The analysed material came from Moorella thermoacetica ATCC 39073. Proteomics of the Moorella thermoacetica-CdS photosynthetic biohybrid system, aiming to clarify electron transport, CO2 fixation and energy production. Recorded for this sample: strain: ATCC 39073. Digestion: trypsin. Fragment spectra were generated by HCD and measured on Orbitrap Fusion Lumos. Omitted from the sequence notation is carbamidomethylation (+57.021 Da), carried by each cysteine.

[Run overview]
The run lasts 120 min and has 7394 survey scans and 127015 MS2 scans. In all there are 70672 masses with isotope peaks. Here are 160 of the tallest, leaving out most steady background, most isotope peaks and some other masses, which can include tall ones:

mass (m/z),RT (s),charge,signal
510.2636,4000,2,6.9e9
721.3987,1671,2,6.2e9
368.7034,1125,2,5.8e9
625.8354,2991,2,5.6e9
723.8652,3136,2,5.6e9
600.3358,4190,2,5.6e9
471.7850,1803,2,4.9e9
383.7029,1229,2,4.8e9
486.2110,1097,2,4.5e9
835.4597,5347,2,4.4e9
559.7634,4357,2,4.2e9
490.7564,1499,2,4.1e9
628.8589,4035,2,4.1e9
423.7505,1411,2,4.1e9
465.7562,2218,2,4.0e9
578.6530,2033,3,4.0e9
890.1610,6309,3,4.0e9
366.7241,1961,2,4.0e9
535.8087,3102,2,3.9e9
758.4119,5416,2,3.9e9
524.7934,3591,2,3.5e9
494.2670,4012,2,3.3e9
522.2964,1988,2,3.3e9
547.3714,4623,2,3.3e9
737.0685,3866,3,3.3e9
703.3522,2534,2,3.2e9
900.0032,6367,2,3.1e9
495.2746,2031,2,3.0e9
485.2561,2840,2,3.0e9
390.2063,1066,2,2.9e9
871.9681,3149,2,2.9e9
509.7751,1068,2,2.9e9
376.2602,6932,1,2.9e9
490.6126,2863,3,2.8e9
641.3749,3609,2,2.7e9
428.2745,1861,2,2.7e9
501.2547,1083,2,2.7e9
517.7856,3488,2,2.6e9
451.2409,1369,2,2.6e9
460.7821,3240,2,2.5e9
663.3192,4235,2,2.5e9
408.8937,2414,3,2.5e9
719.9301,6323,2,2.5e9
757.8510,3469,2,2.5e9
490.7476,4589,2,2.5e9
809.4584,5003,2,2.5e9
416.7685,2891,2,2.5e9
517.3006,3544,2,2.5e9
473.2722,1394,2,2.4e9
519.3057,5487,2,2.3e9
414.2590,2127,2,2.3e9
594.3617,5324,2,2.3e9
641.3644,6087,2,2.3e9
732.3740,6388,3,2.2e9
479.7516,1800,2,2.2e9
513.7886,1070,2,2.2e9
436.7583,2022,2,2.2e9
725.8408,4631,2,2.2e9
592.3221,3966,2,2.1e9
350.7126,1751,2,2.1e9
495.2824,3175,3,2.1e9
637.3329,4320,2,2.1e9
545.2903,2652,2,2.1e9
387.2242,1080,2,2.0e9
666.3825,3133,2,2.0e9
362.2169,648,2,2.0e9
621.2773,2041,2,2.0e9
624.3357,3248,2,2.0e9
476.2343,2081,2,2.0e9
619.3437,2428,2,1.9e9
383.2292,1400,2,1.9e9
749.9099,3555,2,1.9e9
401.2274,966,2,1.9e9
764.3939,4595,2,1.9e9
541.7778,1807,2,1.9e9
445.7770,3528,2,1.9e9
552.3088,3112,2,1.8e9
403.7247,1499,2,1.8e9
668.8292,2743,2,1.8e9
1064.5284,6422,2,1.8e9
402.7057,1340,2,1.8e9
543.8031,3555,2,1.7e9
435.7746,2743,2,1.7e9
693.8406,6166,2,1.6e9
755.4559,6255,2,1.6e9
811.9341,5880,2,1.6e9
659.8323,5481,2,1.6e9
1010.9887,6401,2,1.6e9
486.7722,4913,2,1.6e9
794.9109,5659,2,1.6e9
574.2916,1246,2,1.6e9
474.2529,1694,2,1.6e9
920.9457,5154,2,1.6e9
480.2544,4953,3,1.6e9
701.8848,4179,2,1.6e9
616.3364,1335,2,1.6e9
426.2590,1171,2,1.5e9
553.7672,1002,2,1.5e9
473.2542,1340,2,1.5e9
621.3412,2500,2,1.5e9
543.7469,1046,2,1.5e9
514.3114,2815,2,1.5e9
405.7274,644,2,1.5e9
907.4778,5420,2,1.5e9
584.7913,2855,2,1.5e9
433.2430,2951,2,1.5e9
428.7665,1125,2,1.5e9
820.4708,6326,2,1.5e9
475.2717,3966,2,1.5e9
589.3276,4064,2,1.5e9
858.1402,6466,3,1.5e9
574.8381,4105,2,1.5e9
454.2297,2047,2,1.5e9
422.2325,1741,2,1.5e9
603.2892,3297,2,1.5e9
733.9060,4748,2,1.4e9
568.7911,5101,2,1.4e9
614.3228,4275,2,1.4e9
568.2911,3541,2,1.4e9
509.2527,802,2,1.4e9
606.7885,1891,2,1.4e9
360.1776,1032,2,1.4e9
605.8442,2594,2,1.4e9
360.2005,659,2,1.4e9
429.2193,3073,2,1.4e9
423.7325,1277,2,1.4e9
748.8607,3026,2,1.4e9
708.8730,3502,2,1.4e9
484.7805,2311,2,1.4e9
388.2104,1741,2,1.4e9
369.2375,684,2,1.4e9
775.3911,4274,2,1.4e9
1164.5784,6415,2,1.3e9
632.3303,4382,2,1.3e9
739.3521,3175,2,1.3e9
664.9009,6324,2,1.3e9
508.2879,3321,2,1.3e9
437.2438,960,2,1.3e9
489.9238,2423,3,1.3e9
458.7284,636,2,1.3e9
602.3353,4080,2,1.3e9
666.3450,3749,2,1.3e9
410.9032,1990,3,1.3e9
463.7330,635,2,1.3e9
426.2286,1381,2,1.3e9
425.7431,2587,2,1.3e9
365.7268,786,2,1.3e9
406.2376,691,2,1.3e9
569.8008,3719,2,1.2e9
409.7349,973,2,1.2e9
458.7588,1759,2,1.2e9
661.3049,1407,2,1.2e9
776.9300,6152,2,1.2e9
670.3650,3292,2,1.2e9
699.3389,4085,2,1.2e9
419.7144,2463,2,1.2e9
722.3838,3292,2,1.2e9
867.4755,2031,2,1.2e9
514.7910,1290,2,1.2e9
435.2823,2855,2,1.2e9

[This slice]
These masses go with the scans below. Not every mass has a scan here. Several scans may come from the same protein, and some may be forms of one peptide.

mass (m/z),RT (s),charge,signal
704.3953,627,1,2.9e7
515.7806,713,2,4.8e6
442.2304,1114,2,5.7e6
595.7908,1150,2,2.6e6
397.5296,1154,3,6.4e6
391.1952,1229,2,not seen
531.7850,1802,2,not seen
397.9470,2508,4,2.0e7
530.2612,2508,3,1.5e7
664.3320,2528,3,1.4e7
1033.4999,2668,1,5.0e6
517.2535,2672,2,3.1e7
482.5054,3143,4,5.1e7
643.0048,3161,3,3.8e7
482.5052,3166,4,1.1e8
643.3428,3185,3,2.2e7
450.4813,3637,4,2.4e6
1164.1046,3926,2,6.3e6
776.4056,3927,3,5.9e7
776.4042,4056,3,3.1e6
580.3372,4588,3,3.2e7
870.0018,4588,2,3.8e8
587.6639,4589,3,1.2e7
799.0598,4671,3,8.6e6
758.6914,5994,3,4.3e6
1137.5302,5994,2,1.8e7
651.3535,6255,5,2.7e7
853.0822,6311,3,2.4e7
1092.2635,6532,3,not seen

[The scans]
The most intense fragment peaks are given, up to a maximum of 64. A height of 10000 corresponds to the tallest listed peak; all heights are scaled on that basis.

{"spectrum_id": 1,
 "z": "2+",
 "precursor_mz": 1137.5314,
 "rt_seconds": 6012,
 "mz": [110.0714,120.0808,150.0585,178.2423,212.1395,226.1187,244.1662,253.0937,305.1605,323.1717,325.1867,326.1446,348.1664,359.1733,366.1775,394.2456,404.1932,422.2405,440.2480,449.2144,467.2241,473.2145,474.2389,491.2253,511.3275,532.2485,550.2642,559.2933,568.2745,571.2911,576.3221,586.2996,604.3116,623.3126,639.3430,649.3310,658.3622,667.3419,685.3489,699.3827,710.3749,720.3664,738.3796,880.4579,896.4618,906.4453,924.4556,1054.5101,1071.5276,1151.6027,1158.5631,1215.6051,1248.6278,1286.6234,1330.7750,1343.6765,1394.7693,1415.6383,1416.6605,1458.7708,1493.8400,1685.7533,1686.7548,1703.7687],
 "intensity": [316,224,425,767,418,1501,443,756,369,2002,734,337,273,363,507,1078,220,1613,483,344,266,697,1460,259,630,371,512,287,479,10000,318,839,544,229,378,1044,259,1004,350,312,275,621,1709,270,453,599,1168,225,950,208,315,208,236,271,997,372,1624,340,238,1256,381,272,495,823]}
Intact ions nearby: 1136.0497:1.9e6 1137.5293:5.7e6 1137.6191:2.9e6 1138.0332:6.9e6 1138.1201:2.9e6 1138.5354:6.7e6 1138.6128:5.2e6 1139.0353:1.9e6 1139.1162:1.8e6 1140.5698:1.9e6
Ions assigned: y1 (150.0585); y4 (474.2389); y5 (571.2911); b2 (253.0937); b3 (366.1775); b4 (467.2241); b5 (568.2745); b6 (667.3419); b7 (738.3796); b8 (924.4556); b9 (1071.5276); b10 (1158.5631); b11 (1286.6234); b15 (1703.7687); y3-H2O (359.1733); b3-H2O (348.1664); b4-H2O (449.2144); b5-H2O (550.2642); b6-H2O (649.3310); b7-H2O (720.3664); b8-H2O (906.4453); b15-H2O (1685.7533); b15-NH3 (1686.7548); a6 (639.3430); a8 (896.4618); PQ internal (226.1187); PPQ internal (323.1717); PQV internal (325.1867); PPQV internal (422.2405); imm H (110.0714); imm F (120.0808)
Putative IDs:
1. HDLTTVAWFSQESSNPPQVM, probability 0.99
From: Flavin reductase-like, FMN-binding protein (Moth_2205, Q2RGE5)

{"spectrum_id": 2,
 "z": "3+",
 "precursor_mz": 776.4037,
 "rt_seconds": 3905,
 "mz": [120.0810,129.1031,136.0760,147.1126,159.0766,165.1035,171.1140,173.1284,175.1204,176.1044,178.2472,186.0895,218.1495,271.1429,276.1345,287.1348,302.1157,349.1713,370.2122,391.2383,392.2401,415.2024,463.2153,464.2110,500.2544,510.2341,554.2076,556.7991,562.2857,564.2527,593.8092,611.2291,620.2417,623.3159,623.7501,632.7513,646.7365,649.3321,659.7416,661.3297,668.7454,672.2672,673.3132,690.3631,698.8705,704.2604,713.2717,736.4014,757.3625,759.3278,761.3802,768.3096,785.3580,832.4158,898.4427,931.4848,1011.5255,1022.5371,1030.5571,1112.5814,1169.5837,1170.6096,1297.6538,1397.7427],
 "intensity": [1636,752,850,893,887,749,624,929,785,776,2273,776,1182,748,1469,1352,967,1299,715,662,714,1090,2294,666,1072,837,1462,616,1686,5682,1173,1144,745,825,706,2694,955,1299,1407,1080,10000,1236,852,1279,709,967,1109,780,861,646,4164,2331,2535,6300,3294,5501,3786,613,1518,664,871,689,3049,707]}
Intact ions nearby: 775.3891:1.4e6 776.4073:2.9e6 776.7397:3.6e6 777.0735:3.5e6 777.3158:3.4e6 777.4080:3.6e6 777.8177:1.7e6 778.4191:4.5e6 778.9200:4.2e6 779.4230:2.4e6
Ions assigned: y1 (147.1126); y3 (349.1713); y4 (463.2153); y5 (562.2857); y7 (761.3802); y8 (832.4158); y9 (931.4848); y10 (1030.5571); b2 (276.1345); b6 (672.2672); b7 (785.3580); b8 (898.4427); b9 (1011.5255); b10 (1112.5814); b11 (1169.5837); b12 (1297.6538); b12++ (649.3321); b13++ (698.8705); y1-H2O (129.1031); y6-NH3 (673.3132); a7 (757.3625); TG internal (159.0766); VA internal (171.1140); GQ internal (186.0895); AAQ internal (271.1429); TGQ internal (287.1348); imm F (120.0810)
Putative IDs:
1. FQSGDHIIITGQVVAAQVNSDK, probability 0.99
From: Flavin reductase-like, FMN-binding protein (Moth_2205, Q2RGE5)

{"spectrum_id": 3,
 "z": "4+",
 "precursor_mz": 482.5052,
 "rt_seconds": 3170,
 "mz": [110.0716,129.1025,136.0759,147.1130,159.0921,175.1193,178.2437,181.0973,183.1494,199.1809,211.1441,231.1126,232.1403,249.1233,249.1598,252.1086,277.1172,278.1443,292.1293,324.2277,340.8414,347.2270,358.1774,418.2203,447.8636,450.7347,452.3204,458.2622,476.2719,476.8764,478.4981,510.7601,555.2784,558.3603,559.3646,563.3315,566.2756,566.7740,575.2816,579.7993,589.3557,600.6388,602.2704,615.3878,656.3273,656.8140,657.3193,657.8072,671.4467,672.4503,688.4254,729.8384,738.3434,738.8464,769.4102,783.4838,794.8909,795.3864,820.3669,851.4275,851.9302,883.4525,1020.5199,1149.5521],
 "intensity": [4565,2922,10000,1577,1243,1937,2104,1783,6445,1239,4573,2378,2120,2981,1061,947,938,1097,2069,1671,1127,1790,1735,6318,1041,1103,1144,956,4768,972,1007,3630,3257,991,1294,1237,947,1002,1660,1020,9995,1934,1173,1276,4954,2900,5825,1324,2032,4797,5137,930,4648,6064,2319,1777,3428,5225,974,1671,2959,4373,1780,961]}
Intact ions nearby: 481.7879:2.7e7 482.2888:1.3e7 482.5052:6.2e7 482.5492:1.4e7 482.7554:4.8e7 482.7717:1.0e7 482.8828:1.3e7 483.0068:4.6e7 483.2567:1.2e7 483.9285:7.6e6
Ions assigned: y1 (175.1193); y2 (232.1403); y3 (418.2203); y4 (555.2784); y4++ (278.1443); y5 (656.3273); y6 (769.4102); y7 (883.4525); y8 (1020.5199); y8++ (510.7601); y8+++ (340.8414); y9 (1149.5521); y9++ (575.2816); y10++ (656.8140); y11++ (738.3434); y12++ (794.8909); y13++ (851.4275); b4 (452.3204); b5 (615.3878); b9++ (579.7993); y9-H2O++ (566.2756); y9-NH3++ (566.7740); y11-NH3++ (729.8384); PL-CO internal (183.1494); PL internal (211.1441); HN internal (252.1086); PLL internal (324.2277); imm H (110.0716); imm Y (136.0759); imm W (159.0921); y11++ iso1 (738.8464); y12++ iso1 (795.3864); y13++ iso1 (851.9302)
Putative IDs:
1. KPLLYYEHNITHWGR, probability 0.99
From: Flavin reductase-like, FMN-binding protein (Moth_2205, Q2RGE5)
Likely co-fragmented peptide: EFVLETVK/2 at m/z 482.77, with y1 (147.1130); b2 (277.1172); y3 (347.2270); y4 (476.2719); y5 (589.3557); y6 (688.4254)

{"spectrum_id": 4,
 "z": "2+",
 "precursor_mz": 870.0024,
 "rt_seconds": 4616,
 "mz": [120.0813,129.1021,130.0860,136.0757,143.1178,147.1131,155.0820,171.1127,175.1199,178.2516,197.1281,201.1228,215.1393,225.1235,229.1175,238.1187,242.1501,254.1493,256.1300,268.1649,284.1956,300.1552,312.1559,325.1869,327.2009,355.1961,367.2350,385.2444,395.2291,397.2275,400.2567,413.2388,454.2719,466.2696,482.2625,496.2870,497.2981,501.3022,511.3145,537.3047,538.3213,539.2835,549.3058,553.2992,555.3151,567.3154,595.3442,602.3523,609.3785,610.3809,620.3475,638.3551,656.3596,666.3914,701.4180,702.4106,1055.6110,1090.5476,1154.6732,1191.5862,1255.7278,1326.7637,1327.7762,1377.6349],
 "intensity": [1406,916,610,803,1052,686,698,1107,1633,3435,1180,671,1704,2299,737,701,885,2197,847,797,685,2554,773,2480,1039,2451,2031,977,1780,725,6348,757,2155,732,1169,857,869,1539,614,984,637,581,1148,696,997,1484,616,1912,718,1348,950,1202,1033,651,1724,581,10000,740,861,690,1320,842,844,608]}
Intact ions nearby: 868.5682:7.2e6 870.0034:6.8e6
Ions assigned: y1 (147.1131); y4 (400.2567); y5 (501.3022); y6 (602.3523); y7 (701.4180); y11 (1055.6110); y12 (1154.6732); y13 (1255.7278); y14 (1326.7637); b3 (300.1552); b4 (413.2388); y1-H2O (129.1021); y1-NH3 (130.0860); b2-H2O (225.1235); b4-H2O (395.2291); b5-H2O (466.2696); b6-H2O (567.3154); a2 (215.1393); a4 (385.2444); LG-CO internal (143.1178); PG internal (155.0820); LG internal (171.1127); VP internal (197.1281); TV internal (201.1228); PSA-H2O internal (238.1187); GLA internal (242.1501); PGV internal (254.1493); PSA internal (256.1300); LGL internal (284.1956); VPSA internal (355.1961); PSAVVT internal (555.3151); y14 iso1 (1327.7762)
Putative IDs:
1. ELGLATVPSAVVTTPGVK, probability 0.99
From: Flavin reductase-like, FMN-binding protein (Moth_2205, Q2RGE5)

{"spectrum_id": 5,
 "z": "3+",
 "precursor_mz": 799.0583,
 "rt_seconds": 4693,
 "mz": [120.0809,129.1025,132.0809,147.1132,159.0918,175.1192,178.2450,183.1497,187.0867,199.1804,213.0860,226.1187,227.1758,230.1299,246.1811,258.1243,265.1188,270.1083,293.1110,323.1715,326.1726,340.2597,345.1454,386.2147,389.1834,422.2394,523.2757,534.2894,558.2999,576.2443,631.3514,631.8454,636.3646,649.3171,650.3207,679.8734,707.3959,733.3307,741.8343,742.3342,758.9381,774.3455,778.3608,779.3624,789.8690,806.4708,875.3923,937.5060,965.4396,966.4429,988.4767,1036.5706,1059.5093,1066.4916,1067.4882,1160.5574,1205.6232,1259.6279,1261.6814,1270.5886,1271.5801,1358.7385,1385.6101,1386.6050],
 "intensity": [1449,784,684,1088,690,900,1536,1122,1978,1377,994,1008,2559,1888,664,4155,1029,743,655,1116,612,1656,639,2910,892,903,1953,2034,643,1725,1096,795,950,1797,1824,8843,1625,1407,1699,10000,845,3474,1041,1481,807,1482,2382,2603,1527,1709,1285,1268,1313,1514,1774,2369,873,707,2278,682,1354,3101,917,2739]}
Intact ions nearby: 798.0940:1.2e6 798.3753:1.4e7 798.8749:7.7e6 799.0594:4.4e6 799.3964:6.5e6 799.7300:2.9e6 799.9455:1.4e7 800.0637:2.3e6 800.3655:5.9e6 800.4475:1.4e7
Ions assigned: y1 (175.1192); y3 (386.2147); y4 (523.2757); y5 (636.3646); y6 (707.3959); y7 (806.4708); y8 (937.5060); y9 (1036.5706); y11 (1261.6814); y11++ (631.3514); y12 (1358.7385); y12++ (679.8734); b2 (258.1243); a2 (230.1299); PPQ internal (323.1715); PPQV internal (422.2394); imm F (120.0809); imm W (159.0918)
Putative IDs:
1. AWFSQESSNPPQVMVALHPNR, probability 0.99
From: Flavin reductase-like, FMN-binding protein (Moth_2205, Q2RGE5)

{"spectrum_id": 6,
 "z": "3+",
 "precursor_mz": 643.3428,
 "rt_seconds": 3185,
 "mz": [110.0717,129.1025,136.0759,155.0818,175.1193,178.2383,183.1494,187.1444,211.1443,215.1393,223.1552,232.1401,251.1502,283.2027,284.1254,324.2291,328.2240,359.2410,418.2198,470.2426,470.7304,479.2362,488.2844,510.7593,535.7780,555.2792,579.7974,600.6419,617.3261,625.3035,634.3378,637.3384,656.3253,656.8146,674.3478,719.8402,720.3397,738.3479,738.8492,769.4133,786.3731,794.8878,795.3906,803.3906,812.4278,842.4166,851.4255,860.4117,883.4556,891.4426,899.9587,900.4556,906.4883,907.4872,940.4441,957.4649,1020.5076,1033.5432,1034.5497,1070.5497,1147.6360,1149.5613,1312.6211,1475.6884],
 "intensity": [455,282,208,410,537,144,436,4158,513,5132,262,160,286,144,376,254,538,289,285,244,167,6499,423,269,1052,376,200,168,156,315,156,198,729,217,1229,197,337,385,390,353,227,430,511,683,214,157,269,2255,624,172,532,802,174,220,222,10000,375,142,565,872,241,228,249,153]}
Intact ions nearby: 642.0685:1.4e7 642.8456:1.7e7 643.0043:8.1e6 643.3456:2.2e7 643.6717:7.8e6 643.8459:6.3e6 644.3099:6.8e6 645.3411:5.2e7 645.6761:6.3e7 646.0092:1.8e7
Ions assigned: y1 (175.1193); y2 (232.1401); y3 (418.2198); y4 (555.2792); y5 (656.3253); y6 (769.4133); y7 (883.4556); y8 (1020.5076); y8++ (510.7593); y9 (1149.5613); y10 (1312.6211); y10++ (656.8146); y11 (1475.6884); y11++ (738.3479); y12++ (794.8878); y13++ (851.4255); y14++ (899.9587); b7 (907.4872); b9++ (579.7974); y12-NH3++ (786.3731); y13-H2O++ (842.4166); y14-NH3++ (891.4426); parent-NH3+++ (637.3384); imm H (110.0717); imm Y (136.0759); y11++ iso1 (738.8492); y12++ iso1 (795.3906); y14++ iso1 (900.4556)
Putative IDs:
1. KPLLYYEHNITHWGR at M+1, probability 0.99
From: Flavin reductase-like, FMN-binding protein (Moth_2205, Q2RGE5)

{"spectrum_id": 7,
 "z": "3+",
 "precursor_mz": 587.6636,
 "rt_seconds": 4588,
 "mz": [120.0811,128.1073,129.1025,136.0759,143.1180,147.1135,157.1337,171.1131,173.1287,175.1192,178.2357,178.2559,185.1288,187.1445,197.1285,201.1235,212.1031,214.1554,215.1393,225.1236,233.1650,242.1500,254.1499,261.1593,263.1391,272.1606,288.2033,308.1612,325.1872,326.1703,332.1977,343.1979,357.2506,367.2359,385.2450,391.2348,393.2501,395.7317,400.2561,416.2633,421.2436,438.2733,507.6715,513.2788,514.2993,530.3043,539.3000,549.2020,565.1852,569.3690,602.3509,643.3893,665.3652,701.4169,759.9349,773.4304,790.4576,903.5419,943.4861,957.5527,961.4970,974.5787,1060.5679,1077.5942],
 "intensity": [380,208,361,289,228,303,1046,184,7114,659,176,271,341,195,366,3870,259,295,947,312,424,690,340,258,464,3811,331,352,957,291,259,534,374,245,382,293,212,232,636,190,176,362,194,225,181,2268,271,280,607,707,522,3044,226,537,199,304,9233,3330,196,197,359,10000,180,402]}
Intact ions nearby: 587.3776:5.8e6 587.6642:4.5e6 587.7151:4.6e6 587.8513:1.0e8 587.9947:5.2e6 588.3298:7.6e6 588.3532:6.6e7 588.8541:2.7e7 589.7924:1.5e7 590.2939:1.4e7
Ions assigned: none made
Putative IDs: unknown

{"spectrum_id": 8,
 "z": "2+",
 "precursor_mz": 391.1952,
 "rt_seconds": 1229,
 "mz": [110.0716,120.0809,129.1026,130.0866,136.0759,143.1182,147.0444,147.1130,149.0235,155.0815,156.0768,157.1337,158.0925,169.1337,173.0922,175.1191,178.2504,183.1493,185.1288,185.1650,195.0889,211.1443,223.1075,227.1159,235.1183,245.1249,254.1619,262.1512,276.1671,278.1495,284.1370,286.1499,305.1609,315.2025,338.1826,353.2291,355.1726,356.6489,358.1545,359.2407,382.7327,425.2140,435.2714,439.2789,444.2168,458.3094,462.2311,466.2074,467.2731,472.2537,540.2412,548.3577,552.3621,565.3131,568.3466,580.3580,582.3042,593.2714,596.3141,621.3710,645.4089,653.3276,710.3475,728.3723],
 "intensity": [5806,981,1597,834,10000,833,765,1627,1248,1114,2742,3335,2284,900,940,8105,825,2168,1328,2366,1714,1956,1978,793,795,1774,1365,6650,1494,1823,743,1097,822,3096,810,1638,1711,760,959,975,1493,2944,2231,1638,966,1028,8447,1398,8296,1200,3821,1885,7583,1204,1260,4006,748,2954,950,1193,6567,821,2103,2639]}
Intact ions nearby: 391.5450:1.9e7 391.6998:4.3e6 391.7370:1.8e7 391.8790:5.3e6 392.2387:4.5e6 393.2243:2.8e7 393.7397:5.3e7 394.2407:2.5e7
Ions assigned: y1 (175.1191); y2 (338.1826); y3 (425.2140); y4 (540.2412); y5 (653.3276); y6 (710.3475); y1-NH3 (158.0925); imm Y (136.0759)
Putative IDs:
1. AGLDSYR, probability 0.99
From: Septum site-determining protein DivIVA (divIVA_1, A0AAC9HG09, Neomoorella thermoacetica)

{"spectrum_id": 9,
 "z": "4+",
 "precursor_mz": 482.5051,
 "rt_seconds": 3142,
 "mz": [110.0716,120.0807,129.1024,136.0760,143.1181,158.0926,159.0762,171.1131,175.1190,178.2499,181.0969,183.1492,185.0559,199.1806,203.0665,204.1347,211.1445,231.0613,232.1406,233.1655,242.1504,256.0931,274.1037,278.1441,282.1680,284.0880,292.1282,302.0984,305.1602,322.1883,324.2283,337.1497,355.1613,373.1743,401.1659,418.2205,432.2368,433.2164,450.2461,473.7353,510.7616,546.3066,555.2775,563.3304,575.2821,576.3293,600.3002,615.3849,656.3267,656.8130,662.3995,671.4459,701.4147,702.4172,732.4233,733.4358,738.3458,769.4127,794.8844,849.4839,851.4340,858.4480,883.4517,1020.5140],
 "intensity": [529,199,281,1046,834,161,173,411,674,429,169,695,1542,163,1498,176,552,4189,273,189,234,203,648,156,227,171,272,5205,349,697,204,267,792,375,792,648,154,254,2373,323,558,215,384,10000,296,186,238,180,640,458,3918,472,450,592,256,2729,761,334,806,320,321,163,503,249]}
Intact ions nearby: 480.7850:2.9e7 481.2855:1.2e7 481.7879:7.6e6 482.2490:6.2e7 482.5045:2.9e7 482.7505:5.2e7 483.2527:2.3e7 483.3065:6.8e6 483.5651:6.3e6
Same precursor as scan 3 and at about the same time. The peaks in common include scan 3's y7, y8, y8++, y9++, y10++, y11++, y12++ and y13++.
Ions assigned: y1 (175.1190); y2 (232.1406); y3 (418.2205); y4 (555.2775); y4++ (278.1441); y5 (656.3267); y6 (769.4127); y7 (883.4517); y8 (1020.5140); y8++ (510.7616); y9++ (575.2821); y10++ (656.8130); y11++ (738.3458); y12++ (794.8844); y13++ (851.4340); y14+++ (600.3002); b5 (615.3849); y1-NH3 (158.0926); imm H (110.0716); imm Y (136.0760)
Putative IDs:
1. KPLLYYEHNITHWGR, probability 0.99
From: Flavin reductase-like, FMN-binding protein (Moth_2205, Q2RGE5)
Likely co-fragmented peptide: DDAVIQFR/2 at m/z 482.25, with b2 (231.0613); b3 (302.0984); y2 (322.1883); b4 (401.1659); y3 (450.2461); y4 (563.3304); y5 (662.3995); y6 (733.4358)

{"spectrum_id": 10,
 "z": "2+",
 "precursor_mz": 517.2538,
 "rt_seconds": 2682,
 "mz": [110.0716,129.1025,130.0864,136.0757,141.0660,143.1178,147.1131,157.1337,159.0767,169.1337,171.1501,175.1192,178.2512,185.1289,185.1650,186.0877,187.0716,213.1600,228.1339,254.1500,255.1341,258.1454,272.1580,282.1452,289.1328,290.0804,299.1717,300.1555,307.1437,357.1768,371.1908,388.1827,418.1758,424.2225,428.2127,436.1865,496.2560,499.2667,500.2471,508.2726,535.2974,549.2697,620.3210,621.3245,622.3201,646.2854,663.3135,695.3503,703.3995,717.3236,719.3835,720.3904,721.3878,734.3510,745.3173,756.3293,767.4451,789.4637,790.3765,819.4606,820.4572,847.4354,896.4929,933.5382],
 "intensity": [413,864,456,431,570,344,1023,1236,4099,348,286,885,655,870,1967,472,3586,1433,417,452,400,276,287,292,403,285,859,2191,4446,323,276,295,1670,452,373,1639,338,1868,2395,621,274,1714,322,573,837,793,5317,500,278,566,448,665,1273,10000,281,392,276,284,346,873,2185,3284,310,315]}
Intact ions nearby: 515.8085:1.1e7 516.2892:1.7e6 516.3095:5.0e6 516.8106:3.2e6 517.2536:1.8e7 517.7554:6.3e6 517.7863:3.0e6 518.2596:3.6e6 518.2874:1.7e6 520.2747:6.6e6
Ions assigned: y1 (147.1131); y2 (307.1437); y3 (436.1865); y4 (549.2697); y5 (663.3135); y6 (734.3510); y7 (847.4354); y7++ (424.2225); b2 (187.0716); b3 (300.1555); b4 (371.1908); y1-H2O (129.1025); y1-NH3 (130.0864); y2-H2O (289.1328); y3-H2O (418.1758); y5-NH3 (646.2854); y6-NH3 (717.3236); b3-H2O (282.1452); a2 (159.0767); a3 (272.1580); AL-CO internal (157.1337); AL internal (185.1289); AN internal (186.0877); NL internal (228.1339); EC internal (290.0804); LAN internal (299.1717); NLE internal (357.1768); ANLE internal (428.2127)
Putative IDs:
1. DALANLECK, probability 0.99
From: Flavin reductase-like, FMN-binding protein (Moth_2205, Q2RGE5)

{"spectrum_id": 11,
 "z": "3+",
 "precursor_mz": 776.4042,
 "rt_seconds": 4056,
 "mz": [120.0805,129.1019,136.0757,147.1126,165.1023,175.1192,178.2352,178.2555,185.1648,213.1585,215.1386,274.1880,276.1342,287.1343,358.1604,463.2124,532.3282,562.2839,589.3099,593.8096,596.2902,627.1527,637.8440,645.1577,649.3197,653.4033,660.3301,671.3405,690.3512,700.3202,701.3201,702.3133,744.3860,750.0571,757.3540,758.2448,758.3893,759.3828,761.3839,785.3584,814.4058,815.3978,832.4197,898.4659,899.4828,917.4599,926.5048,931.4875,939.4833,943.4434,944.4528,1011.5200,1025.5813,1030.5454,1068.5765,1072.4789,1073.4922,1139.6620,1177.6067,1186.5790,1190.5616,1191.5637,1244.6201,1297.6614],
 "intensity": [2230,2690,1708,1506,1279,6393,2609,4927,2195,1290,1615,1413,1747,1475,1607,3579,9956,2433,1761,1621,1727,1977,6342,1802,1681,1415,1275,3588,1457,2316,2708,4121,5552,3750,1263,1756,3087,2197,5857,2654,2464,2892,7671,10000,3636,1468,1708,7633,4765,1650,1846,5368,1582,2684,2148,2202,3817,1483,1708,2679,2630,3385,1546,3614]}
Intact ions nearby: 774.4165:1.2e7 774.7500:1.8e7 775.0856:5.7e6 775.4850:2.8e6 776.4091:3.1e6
Same precursor as scan 2, but 3 min later. The peaks in common include scan 2's b12++, y1, y4, y5, y7, y8, y9 and y10.
Ions assigned: y1 (147.1126); y4 (463.2124); y5 (562.2839); y6 (690.3512); y7 (761.3839); y8 (832.4197); y9 (931.4875); y10 (1030.5454); b2 (276.1342); b7 (785.3584); b9 (1011.5200); b12 (1297.6614); b12++ (649.3197); y1-H2O (129.1019); y8-H2O (814.4058); y8-NH3 (815.3978); TGQ internal (287.1343); imm F (120.0805)
Putative IDs:
1. FQSGDHIIITGQVVAAQVNSDK, probability 0.99
From: Flavin reductase-like, FMN-binding protein (Moth_2205, Q2RGE5)

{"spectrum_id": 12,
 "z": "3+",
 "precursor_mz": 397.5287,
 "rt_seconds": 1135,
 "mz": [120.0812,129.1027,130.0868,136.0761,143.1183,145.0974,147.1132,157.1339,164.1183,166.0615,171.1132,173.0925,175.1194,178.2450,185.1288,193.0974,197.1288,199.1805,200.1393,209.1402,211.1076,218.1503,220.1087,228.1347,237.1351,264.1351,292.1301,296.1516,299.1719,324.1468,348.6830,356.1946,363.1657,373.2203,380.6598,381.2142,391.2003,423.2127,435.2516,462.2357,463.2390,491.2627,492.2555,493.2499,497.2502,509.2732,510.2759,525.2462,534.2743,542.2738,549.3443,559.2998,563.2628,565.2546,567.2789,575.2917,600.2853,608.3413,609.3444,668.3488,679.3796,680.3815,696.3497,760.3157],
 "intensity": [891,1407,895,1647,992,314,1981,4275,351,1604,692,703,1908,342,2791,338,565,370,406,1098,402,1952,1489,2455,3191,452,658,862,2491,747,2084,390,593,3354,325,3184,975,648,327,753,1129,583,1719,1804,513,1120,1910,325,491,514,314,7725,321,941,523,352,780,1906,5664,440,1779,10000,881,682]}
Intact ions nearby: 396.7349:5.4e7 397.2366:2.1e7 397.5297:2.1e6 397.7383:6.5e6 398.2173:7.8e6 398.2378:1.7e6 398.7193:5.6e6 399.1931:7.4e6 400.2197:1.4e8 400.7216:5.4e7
Ions assigned: y1 (175.1194); y6 (600.2853); y7 (760.3157); y7++ (380.6598); b2 (185.1288); y4-NH3++ (220.1087); y6-NH3++ (292.1301); a2 (157.1339); imm F (120.0812)
Putative IDs:
1. IAVFCGSHSGR, probability 0.90
From: Flavin reductase-like, FMN-binding protein (Moth_2205, Q2RGE5)

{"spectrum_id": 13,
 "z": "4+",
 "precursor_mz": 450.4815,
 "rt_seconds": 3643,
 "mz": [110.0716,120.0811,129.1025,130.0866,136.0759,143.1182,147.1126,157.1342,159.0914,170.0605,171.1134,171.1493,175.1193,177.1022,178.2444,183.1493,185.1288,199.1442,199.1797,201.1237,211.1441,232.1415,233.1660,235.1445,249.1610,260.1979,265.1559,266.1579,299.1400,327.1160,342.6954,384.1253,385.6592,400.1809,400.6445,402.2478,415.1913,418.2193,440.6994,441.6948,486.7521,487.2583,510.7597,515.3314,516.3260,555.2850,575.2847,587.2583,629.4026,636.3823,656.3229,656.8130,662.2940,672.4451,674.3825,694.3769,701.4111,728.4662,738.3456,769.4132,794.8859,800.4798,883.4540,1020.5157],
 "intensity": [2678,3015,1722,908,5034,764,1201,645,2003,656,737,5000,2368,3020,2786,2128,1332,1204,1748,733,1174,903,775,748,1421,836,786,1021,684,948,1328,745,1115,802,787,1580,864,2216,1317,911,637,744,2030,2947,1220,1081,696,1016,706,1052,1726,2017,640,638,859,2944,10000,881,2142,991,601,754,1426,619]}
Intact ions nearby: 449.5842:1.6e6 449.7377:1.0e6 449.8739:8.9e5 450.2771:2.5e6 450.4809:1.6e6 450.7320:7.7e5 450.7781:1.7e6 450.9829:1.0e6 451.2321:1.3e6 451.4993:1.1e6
Against scan 9, the neutral mass is about 128.09 Da lighter. The peaks in common include that scan's y6, y7, y8, y8++, y9++, y10++, y11++ and y12++.
Ions assigned: y1 (175.1193); y2 (232.1415); y3 (418.2193); y4 (555.2850); y5 (656.3229); y6 (769.4132); y7 (883.4540); y8 (1020.5157); y8++ (510.7597); y9++ (575.2847); y10++ (656.8130); y11++ (738.3456); y12++ (794.8859); b2 (211.1441); a2 (183.1493); imm H (110.0716); imm Y (136.0759); imm W (159.0914)
Putative IDs:
1. PLLYYEHNITHWGR, probability 0.99
From: Flavin reductase-like, FMN-binding protein (Moth_2205, Q2RGE5)

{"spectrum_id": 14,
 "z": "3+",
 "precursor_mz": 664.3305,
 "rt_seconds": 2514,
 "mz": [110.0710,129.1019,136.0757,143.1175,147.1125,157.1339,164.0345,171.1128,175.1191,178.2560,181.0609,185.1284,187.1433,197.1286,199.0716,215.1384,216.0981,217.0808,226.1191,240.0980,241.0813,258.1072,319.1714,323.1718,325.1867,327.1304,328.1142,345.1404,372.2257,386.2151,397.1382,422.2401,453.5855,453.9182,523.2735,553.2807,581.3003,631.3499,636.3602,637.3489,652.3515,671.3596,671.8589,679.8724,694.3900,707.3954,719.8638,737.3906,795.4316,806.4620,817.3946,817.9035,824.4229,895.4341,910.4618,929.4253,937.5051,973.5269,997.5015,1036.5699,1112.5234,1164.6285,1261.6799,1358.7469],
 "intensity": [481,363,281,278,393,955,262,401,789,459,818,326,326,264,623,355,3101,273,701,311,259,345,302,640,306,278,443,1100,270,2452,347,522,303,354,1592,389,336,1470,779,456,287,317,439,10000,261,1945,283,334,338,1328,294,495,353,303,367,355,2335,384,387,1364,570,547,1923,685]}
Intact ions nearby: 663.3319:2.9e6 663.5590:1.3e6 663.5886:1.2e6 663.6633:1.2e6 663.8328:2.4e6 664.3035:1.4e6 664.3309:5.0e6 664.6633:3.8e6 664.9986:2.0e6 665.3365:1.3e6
Compared with scan 5, this peptide measures about 404.18 Da lighter. The peaks in common include that scan's y6, y7, y8, y9, y11, y11++, y12 and y12++.
Ions assigned: y1 (175.1191); y3 (386.2151); y4 (523.2735); y5 (636.3602); y6 (707.3954); y7 (806.4620); y8 (937.5051); y9 (1036.5699); y10 (1164.6285); y11 (1261.6799); y11++ (631.3499); y12 (1358.7469); y12++ (679.8724); b2 (216.0981); b3 (345.1404); y12-NH3++ (671.3596); b2-NH3 (199.0716); b3-H2O (327.1304); b3-NH3 (328.1142); VA-CO internal (143.1175); AL-CO internal (157.1339); VA internal (171.1128); AL internal (185.1284); ES internal (217.0808); PQ internal (226.1191); QE-H2O internal (240.0980); QE internal (258.1072); PPQ internal (323.1718); PQV internal (325.1867); PPQV internal (422.2401); PPQVM internal (553.2807); PPQVMV internal (652.3515); imm H (110.0710); y12-NH3++ iso1 (671.8589)
Putative IDs:
1. SQESSNPPQVMVALHPNR, probability 0.99
From: Flavin reductase-like, FMN-binding protein (Moth_2205, Q2RGE5)

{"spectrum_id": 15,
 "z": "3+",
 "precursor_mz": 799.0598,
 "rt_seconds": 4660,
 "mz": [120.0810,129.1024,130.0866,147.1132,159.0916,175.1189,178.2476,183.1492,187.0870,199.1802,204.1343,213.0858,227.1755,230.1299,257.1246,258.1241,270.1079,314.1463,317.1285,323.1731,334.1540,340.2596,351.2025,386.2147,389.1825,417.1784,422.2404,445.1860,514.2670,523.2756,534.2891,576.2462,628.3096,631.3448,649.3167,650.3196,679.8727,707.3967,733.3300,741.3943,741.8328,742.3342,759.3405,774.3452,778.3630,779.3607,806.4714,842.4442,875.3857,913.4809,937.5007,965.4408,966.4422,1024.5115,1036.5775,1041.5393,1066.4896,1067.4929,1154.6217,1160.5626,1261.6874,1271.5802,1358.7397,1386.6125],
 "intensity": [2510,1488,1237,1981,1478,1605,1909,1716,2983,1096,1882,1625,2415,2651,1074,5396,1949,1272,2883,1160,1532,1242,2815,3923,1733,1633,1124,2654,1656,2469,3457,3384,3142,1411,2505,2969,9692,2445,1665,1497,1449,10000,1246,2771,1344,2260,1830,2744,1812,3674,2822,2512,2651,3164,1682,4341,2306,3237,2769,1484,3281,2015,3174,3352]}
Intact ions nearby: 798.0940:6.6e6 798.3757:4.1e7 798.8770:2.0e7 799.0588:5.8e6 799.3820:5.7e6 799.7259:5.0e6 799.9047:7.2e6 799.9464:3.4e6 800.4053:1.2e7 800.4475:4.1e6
The same precursor as scan 5. Shared peaks include that scan's y6, y7, y8, y9, y11, y11++, y12 and y12++.
Ions assigned: y1 (175.1189); y3 (386.2147); y4 (523.2756); y6 (707.3967); y7 (806.4714); y8 (937.5007); y9 (1036.5775); y11 (1261.6874); y11++ (631.3448); y12 (1358.7397); y12++ (679.8727); b2 (258.1241); a2 (230.1299); PPQ internal (323.1731); PPQV internal (422.2404); imm F (120.0810); imm W (159.0916)
Putative IDs:
1. AWFSQESSNPPQVMVALHPNR, probability 0.99
From: Flavin reductase-like, FMN-binding protein (Moth_2205, Q2RGE5)

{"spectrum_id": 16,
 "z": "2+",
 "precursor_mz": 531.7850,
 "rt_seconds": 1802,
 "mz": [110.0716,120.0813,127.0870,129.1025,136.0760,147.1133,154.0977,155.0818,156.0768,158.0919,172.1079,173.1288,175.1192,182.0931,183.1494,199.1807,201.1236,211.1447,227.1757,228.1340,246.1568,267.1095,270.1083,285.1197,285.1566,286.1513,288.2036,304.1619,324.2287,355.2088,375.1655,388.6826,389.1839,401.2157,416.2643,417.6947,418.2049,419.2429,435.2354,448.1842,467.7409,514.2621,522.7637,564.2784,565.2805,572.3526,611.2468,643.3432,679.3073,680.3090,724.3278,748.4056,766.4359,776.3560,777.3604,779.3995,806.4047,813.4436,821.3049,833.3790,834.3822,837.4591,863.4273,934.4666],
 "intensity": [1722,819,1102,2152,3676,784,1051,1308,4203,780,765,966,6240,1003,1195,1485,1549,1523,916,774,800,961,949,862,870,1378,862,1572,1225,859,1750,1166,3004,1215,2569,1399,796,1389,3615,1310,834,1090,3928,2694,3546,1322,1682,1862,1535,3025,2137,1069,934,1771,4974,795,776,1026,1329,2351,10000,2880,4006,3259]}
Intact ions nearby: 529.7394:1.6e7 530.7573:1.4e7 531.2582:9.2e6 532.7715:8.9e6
Ions assigned: y1 (156.0768); y2 (285.1197); y3 (448.1842); y4 (611.2468); y5 (724.3278); y7 (934.4666); y7++ (467.7409); y2-H2O (267.1095); imm H (110.0716); imm Y (136.0760)
Putative IDs:
1. KPLLYYEH, probability 0.99
From: Flavin reductase-like, FMN-binding protein (Moth_2205, Q2RGE5)

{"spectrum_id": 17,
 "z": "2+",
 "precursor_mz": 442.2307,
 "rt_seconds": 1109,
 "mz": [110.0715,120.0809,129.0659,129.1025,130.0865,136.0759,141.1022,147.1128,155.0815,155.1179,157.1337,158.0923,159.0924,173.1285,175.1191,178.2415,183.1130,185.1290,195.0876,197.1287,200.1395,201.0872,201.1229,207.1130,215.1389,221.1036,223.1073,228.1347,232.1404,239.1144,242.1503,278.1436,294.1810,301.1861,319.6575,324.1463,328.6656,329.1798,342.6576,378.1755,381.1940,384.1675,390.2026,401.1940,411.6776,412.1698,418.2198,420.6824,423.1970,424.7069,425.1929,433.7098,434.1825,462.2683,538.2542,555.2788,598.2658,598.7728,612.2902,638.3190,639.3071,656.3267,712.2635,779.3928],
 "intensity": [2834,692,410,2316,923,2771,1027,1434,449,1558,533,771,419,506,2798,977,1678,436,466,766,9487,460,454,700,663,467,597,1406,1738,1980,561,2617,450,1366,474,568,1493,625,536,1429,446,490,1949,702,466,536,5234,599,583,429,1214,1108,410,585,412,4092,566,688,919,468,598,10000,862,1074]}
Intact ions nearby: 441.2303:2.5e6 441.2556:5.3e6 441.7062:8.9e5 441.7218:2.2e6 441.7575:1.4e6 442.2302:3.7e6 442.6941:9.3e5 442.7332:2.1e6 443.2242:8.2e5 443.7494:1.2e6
Compared with scan 13, this peptide measures about 915.45 Da lighter. The peaks in common include that scan's y1, y2, y3, y4 and y5.
Ions assigned: y1 (175.1191); y2 (232.1404); y3 (418.2198); y4 (555.2788); y4++ (278.1436); y5 (656.3267); y5++ (328.6656); b2 (228.1347); b3 (329.1798); y1-NH3 (158.0923); y3-NH3 (401.1940); y4-NH3 (538.2542); y5-H2O (638.3190); a2 (200.1395); a3 (301.1861); IT-H2O internal (197.1287); IT internal (215.1389); TH-H2O internal (221.1036); TH internal (239.1144); HW internal (324.1463); THW internal (425.1929); imm H (110.0715); imm W (159.0924)
Putative IDs:
1. NITHWGR, probability 0.98
From: Flavin reductase-like, FMN-binding protein (Moth_2205, Q2RGE5)

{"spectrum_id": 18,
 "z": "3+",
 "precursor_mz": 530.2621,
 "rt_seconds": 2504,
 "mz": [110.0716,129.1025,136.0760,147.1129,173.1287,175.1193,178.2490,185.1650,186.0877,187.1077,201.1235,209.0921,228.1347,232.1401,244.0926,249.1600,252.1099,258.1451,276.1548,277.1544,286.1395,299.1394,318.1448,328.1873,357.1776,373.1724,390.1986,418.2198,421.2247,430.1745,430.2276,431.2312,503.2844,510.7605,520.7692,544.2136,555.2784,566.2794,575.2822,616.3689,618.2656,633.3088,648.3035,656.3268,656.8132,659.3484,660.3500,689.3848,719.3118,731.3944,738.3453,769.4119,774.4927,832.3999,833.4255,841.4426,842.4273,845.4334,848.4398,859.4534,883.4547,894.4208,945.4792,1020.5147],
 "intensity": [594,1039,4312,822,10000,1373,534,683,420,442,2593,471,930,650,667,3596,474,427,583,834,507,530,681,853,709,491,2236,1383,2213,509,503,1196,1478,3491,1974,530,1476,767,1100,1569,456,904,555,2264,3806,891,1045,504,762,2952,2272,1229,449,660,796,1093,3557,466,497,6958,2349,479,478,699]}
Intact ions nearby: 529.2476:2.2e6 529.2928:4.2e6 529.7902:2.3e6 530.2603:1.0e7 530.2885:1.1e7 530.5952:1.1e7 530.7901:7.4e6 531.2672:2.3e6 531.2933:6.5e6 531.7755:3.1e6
Relative to scan 13, this peptide measures about 210.13 Da lighter. The peaks in common include scan 13's y5, y6, y7, y8, y8++, y9++, y10++ and y11++.
Ions assigned: y1 (175.1193); y2 (232.1401); y3 (418.2198); y4 (555.2784); y5 (656.3268); y6 (769.4119); y7 (883.4547); y8 (1020.5147); y8++ (510.7605); y9++ (575.2822); y10++ (656.8132); y11++ (738.3453); b2 (277.1544); y9-H2O++ (566.2794); y10-NH3++ (648.3035); a2 (249.1600); YEH internal (430.1745); YEHN internal (544.2136); imm H (110.0716); imm Y (136.0760)
Putative IDs:
1. LYYEHNITHWGR, probability 0.99
From: Flavin reductase-like, FMN-binding protein (Moth_2205, Q2RGE5)

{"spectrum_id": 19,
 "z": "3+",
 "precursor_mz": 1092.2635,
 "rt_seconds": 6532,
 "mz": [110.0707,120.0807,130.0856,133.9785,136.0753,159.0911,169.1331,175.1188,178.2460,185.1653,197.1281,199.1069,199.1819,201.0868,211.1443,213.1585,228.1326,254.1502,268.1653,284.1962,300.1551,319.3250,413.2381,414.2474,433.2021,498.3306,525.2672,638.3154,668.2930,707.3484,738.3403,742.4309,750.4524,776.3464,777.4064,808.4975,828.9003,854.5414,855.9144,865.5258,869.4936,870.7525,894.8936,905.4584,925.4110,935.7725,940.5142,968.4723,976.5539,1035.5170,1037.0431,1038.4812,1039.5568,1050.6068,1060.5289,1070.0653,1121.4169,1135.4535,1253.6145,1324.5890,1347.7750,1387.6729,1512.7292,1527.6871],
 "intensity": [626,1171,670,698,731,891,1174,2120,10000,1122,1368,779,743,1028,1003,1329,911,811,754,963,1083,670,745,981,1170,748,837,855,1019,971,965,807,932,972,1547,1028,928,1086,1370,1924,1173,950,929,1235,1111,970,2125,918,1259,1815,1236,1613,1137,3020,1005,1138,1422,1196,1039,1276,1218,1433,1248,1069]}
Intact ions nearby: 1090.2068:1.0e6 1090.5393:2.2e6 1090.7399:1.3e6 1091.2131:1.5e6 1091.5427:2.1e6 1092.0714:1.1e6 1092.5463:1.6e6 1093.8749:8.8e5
Ions assigned: none made
Putative IDs: unassigned

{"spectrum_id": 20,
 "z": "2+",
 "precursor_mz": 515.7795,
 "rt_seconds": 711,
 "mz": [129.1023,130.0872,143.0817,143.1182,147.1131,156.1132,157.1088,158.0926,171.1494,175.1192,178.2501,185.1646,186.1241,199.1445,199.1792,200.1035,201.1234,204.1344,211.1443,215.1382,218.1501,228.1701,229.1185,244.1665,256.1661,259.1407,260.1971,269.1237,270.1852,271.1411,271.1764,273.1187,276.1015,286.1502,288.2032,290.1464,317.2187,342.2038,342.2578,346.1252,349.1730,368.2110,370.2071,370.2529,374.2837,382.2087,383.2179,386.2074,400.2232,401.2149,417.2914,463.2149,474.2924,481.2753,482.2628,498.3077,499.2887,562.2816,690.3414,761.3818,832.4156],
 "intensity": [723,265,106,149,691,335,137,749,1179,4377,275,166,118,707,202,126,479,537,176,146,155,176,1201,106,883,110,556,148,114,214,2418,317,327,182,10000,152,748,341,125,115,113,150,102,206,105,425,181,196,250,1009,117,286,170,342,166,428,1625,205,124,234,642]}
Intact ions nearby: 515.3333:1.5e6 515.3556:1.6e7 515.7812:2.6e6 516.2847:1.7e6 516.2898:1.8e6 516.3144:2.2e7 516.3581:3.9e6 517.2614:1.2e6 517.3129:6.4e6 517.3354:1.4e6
Compared with scan 2, this peptide measures about 1296.64 Da lighter. Recurring here: that scan's y1, y3, y4, y5, y7 and y8.
Ions assigned: y1 (147.1131); y3 (349.1730); y4 (463.2149); y5 (562.2816); y6 (690.3414); y7 (761.3818); y8 (832.4156); b2 (199.1445); b3 (270.1852); y1-H2O (129.1023); y1-NH3 (130.0872); a2 (171.1494)
Putative IDs:
1. VVAAQVNSDK, probability 0.90
From: Flavin reductase-like, FMN-binding protein (Moth_2205, Q2RGE5)

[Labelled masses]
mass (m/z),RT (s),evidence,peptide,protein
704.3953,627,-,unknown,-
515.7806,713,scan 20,VVAAQVNSDK,"Flavin reductase-like, FMN-binding protein (Q2RGE5)"
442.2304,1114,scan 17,NITHWGR,"Flavin reductase-like, FMN-binding protein (Q2RGE5)"
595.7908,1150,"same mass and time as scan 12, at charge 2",IAVFCGSHSGR,"Flavin reductase-like, FMN-binding protein (Q2RGE5)"
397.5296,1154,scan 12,IAVFCGSHSGR,"Flavin reductase-like, FMN-binding protein (Q2RGE5)"
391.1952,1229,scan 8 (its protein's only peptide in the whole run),AGLDSYR,Septum site-determining protein DivIVA (A0AAC9HG09) (rests on one peptide)
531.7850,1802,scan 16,KPLLYYEH,"Flavin reductase-like, FMN-binding protein (Q2RGE5)"
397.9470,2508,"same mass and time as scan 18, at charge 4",LYYEHNITHWGR,"Flavin reductase-like, FMN-binding protein (Q2RGE5)"
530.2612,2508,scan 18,LYYEHNITHWGR,"Flavin reductase-like, FMN-binding protein (Q2RGE5)"
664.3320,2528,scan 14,SQESSNPPQVMVALHPNR,"Flavin reductase-like, FMN-binding protein (Q2RGE5)"
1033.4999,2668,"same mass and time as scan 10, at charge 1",DALANLECK,"Flavin reductase-like, FMN-binding protein (Q2RGE5)"
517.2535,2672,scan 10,DALANLECK,"Flavin reductase-like, FMN-binding protein (Q2RGE5)"
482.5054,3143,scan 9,KPLLYYEHNITHWGR,"Flavin reductase-like, FMN-binding protein (Q2RGE5)"
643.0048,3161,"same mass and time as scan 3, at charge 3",KPLLYYEHNITHWGR,"Flavin reductase-like, FMN-binding protein (Q2RGE5)"
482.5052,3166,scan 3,KPLLYYEHNITHWGR,"Flavin reductase-like, FMN-binding protein (Q2RGE5)"
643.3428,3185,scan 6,KPLLYYEHNITHWGR at M+1,"Flavin reductase-like, FMN-binding protein (Q2RGE5)"
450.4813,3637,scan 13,PLLYYEHNITHWGR,"Flavin reductase-like, FMN-binding protein (Q2RGE5)"
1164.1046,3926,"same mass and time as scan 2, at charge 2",FQSGDHIIITGQVVAAQVNSDK,"Flavin reductase-like, FMN-binding protein (Q2RGE5)"
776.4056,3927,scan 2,FQSGDHIIITGQVVAAQVNSDK,"Flavin reductase-like, FMN-binding protein (Q2RGE5)"
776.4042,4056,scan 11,FQSGDHIIITGQVVAAQVNSDK,"Flavin reductase-like, FMN-binding protein (Q2RGE5)"
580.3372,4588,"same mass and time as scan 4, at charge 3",ELGLATVPSAVVTTPGVK,"Flavin reductase-like, FMN-binding protein (Q2RGE5)"
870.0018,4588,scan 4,ELGLATVPSAVVTTPGVK,"Flavin reductase-like, FMN-binding protein (Q2RGE5)"
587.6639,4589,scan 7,unknown,-
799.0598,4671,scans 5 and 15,AWFSQESSNPPQVMVALHPNR,"Flavin reductase-like, FMN-binding protein (Q2RGE5)"
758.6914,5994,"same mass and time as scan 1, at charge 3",HDLTTVAWFSQESSNPPQVM,"Flavin reductase-like, FMN-binding protein (Q2RGE5)"
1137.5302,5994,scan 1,HDLTTVAWFSQESSNPPQVM,"Flavin reductase-like, FMN-binding protein (Q2RGE5)"
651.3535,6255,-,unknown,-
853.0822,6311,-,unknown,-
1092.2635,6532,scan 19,unknown,-

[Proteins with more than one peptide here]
- Scans 1, 2, 3, 4, 5, 6, 9, 10, 11, 12, 13, 14, 15, 16, 17, 18 and 20: 13 peptides of Flavin reductase-like, FMN-binding protein (Moth_2205, Q2RGE5). These scans cover residues 28-54, 78-88, 95-121 and 126-162 of its 162 residues.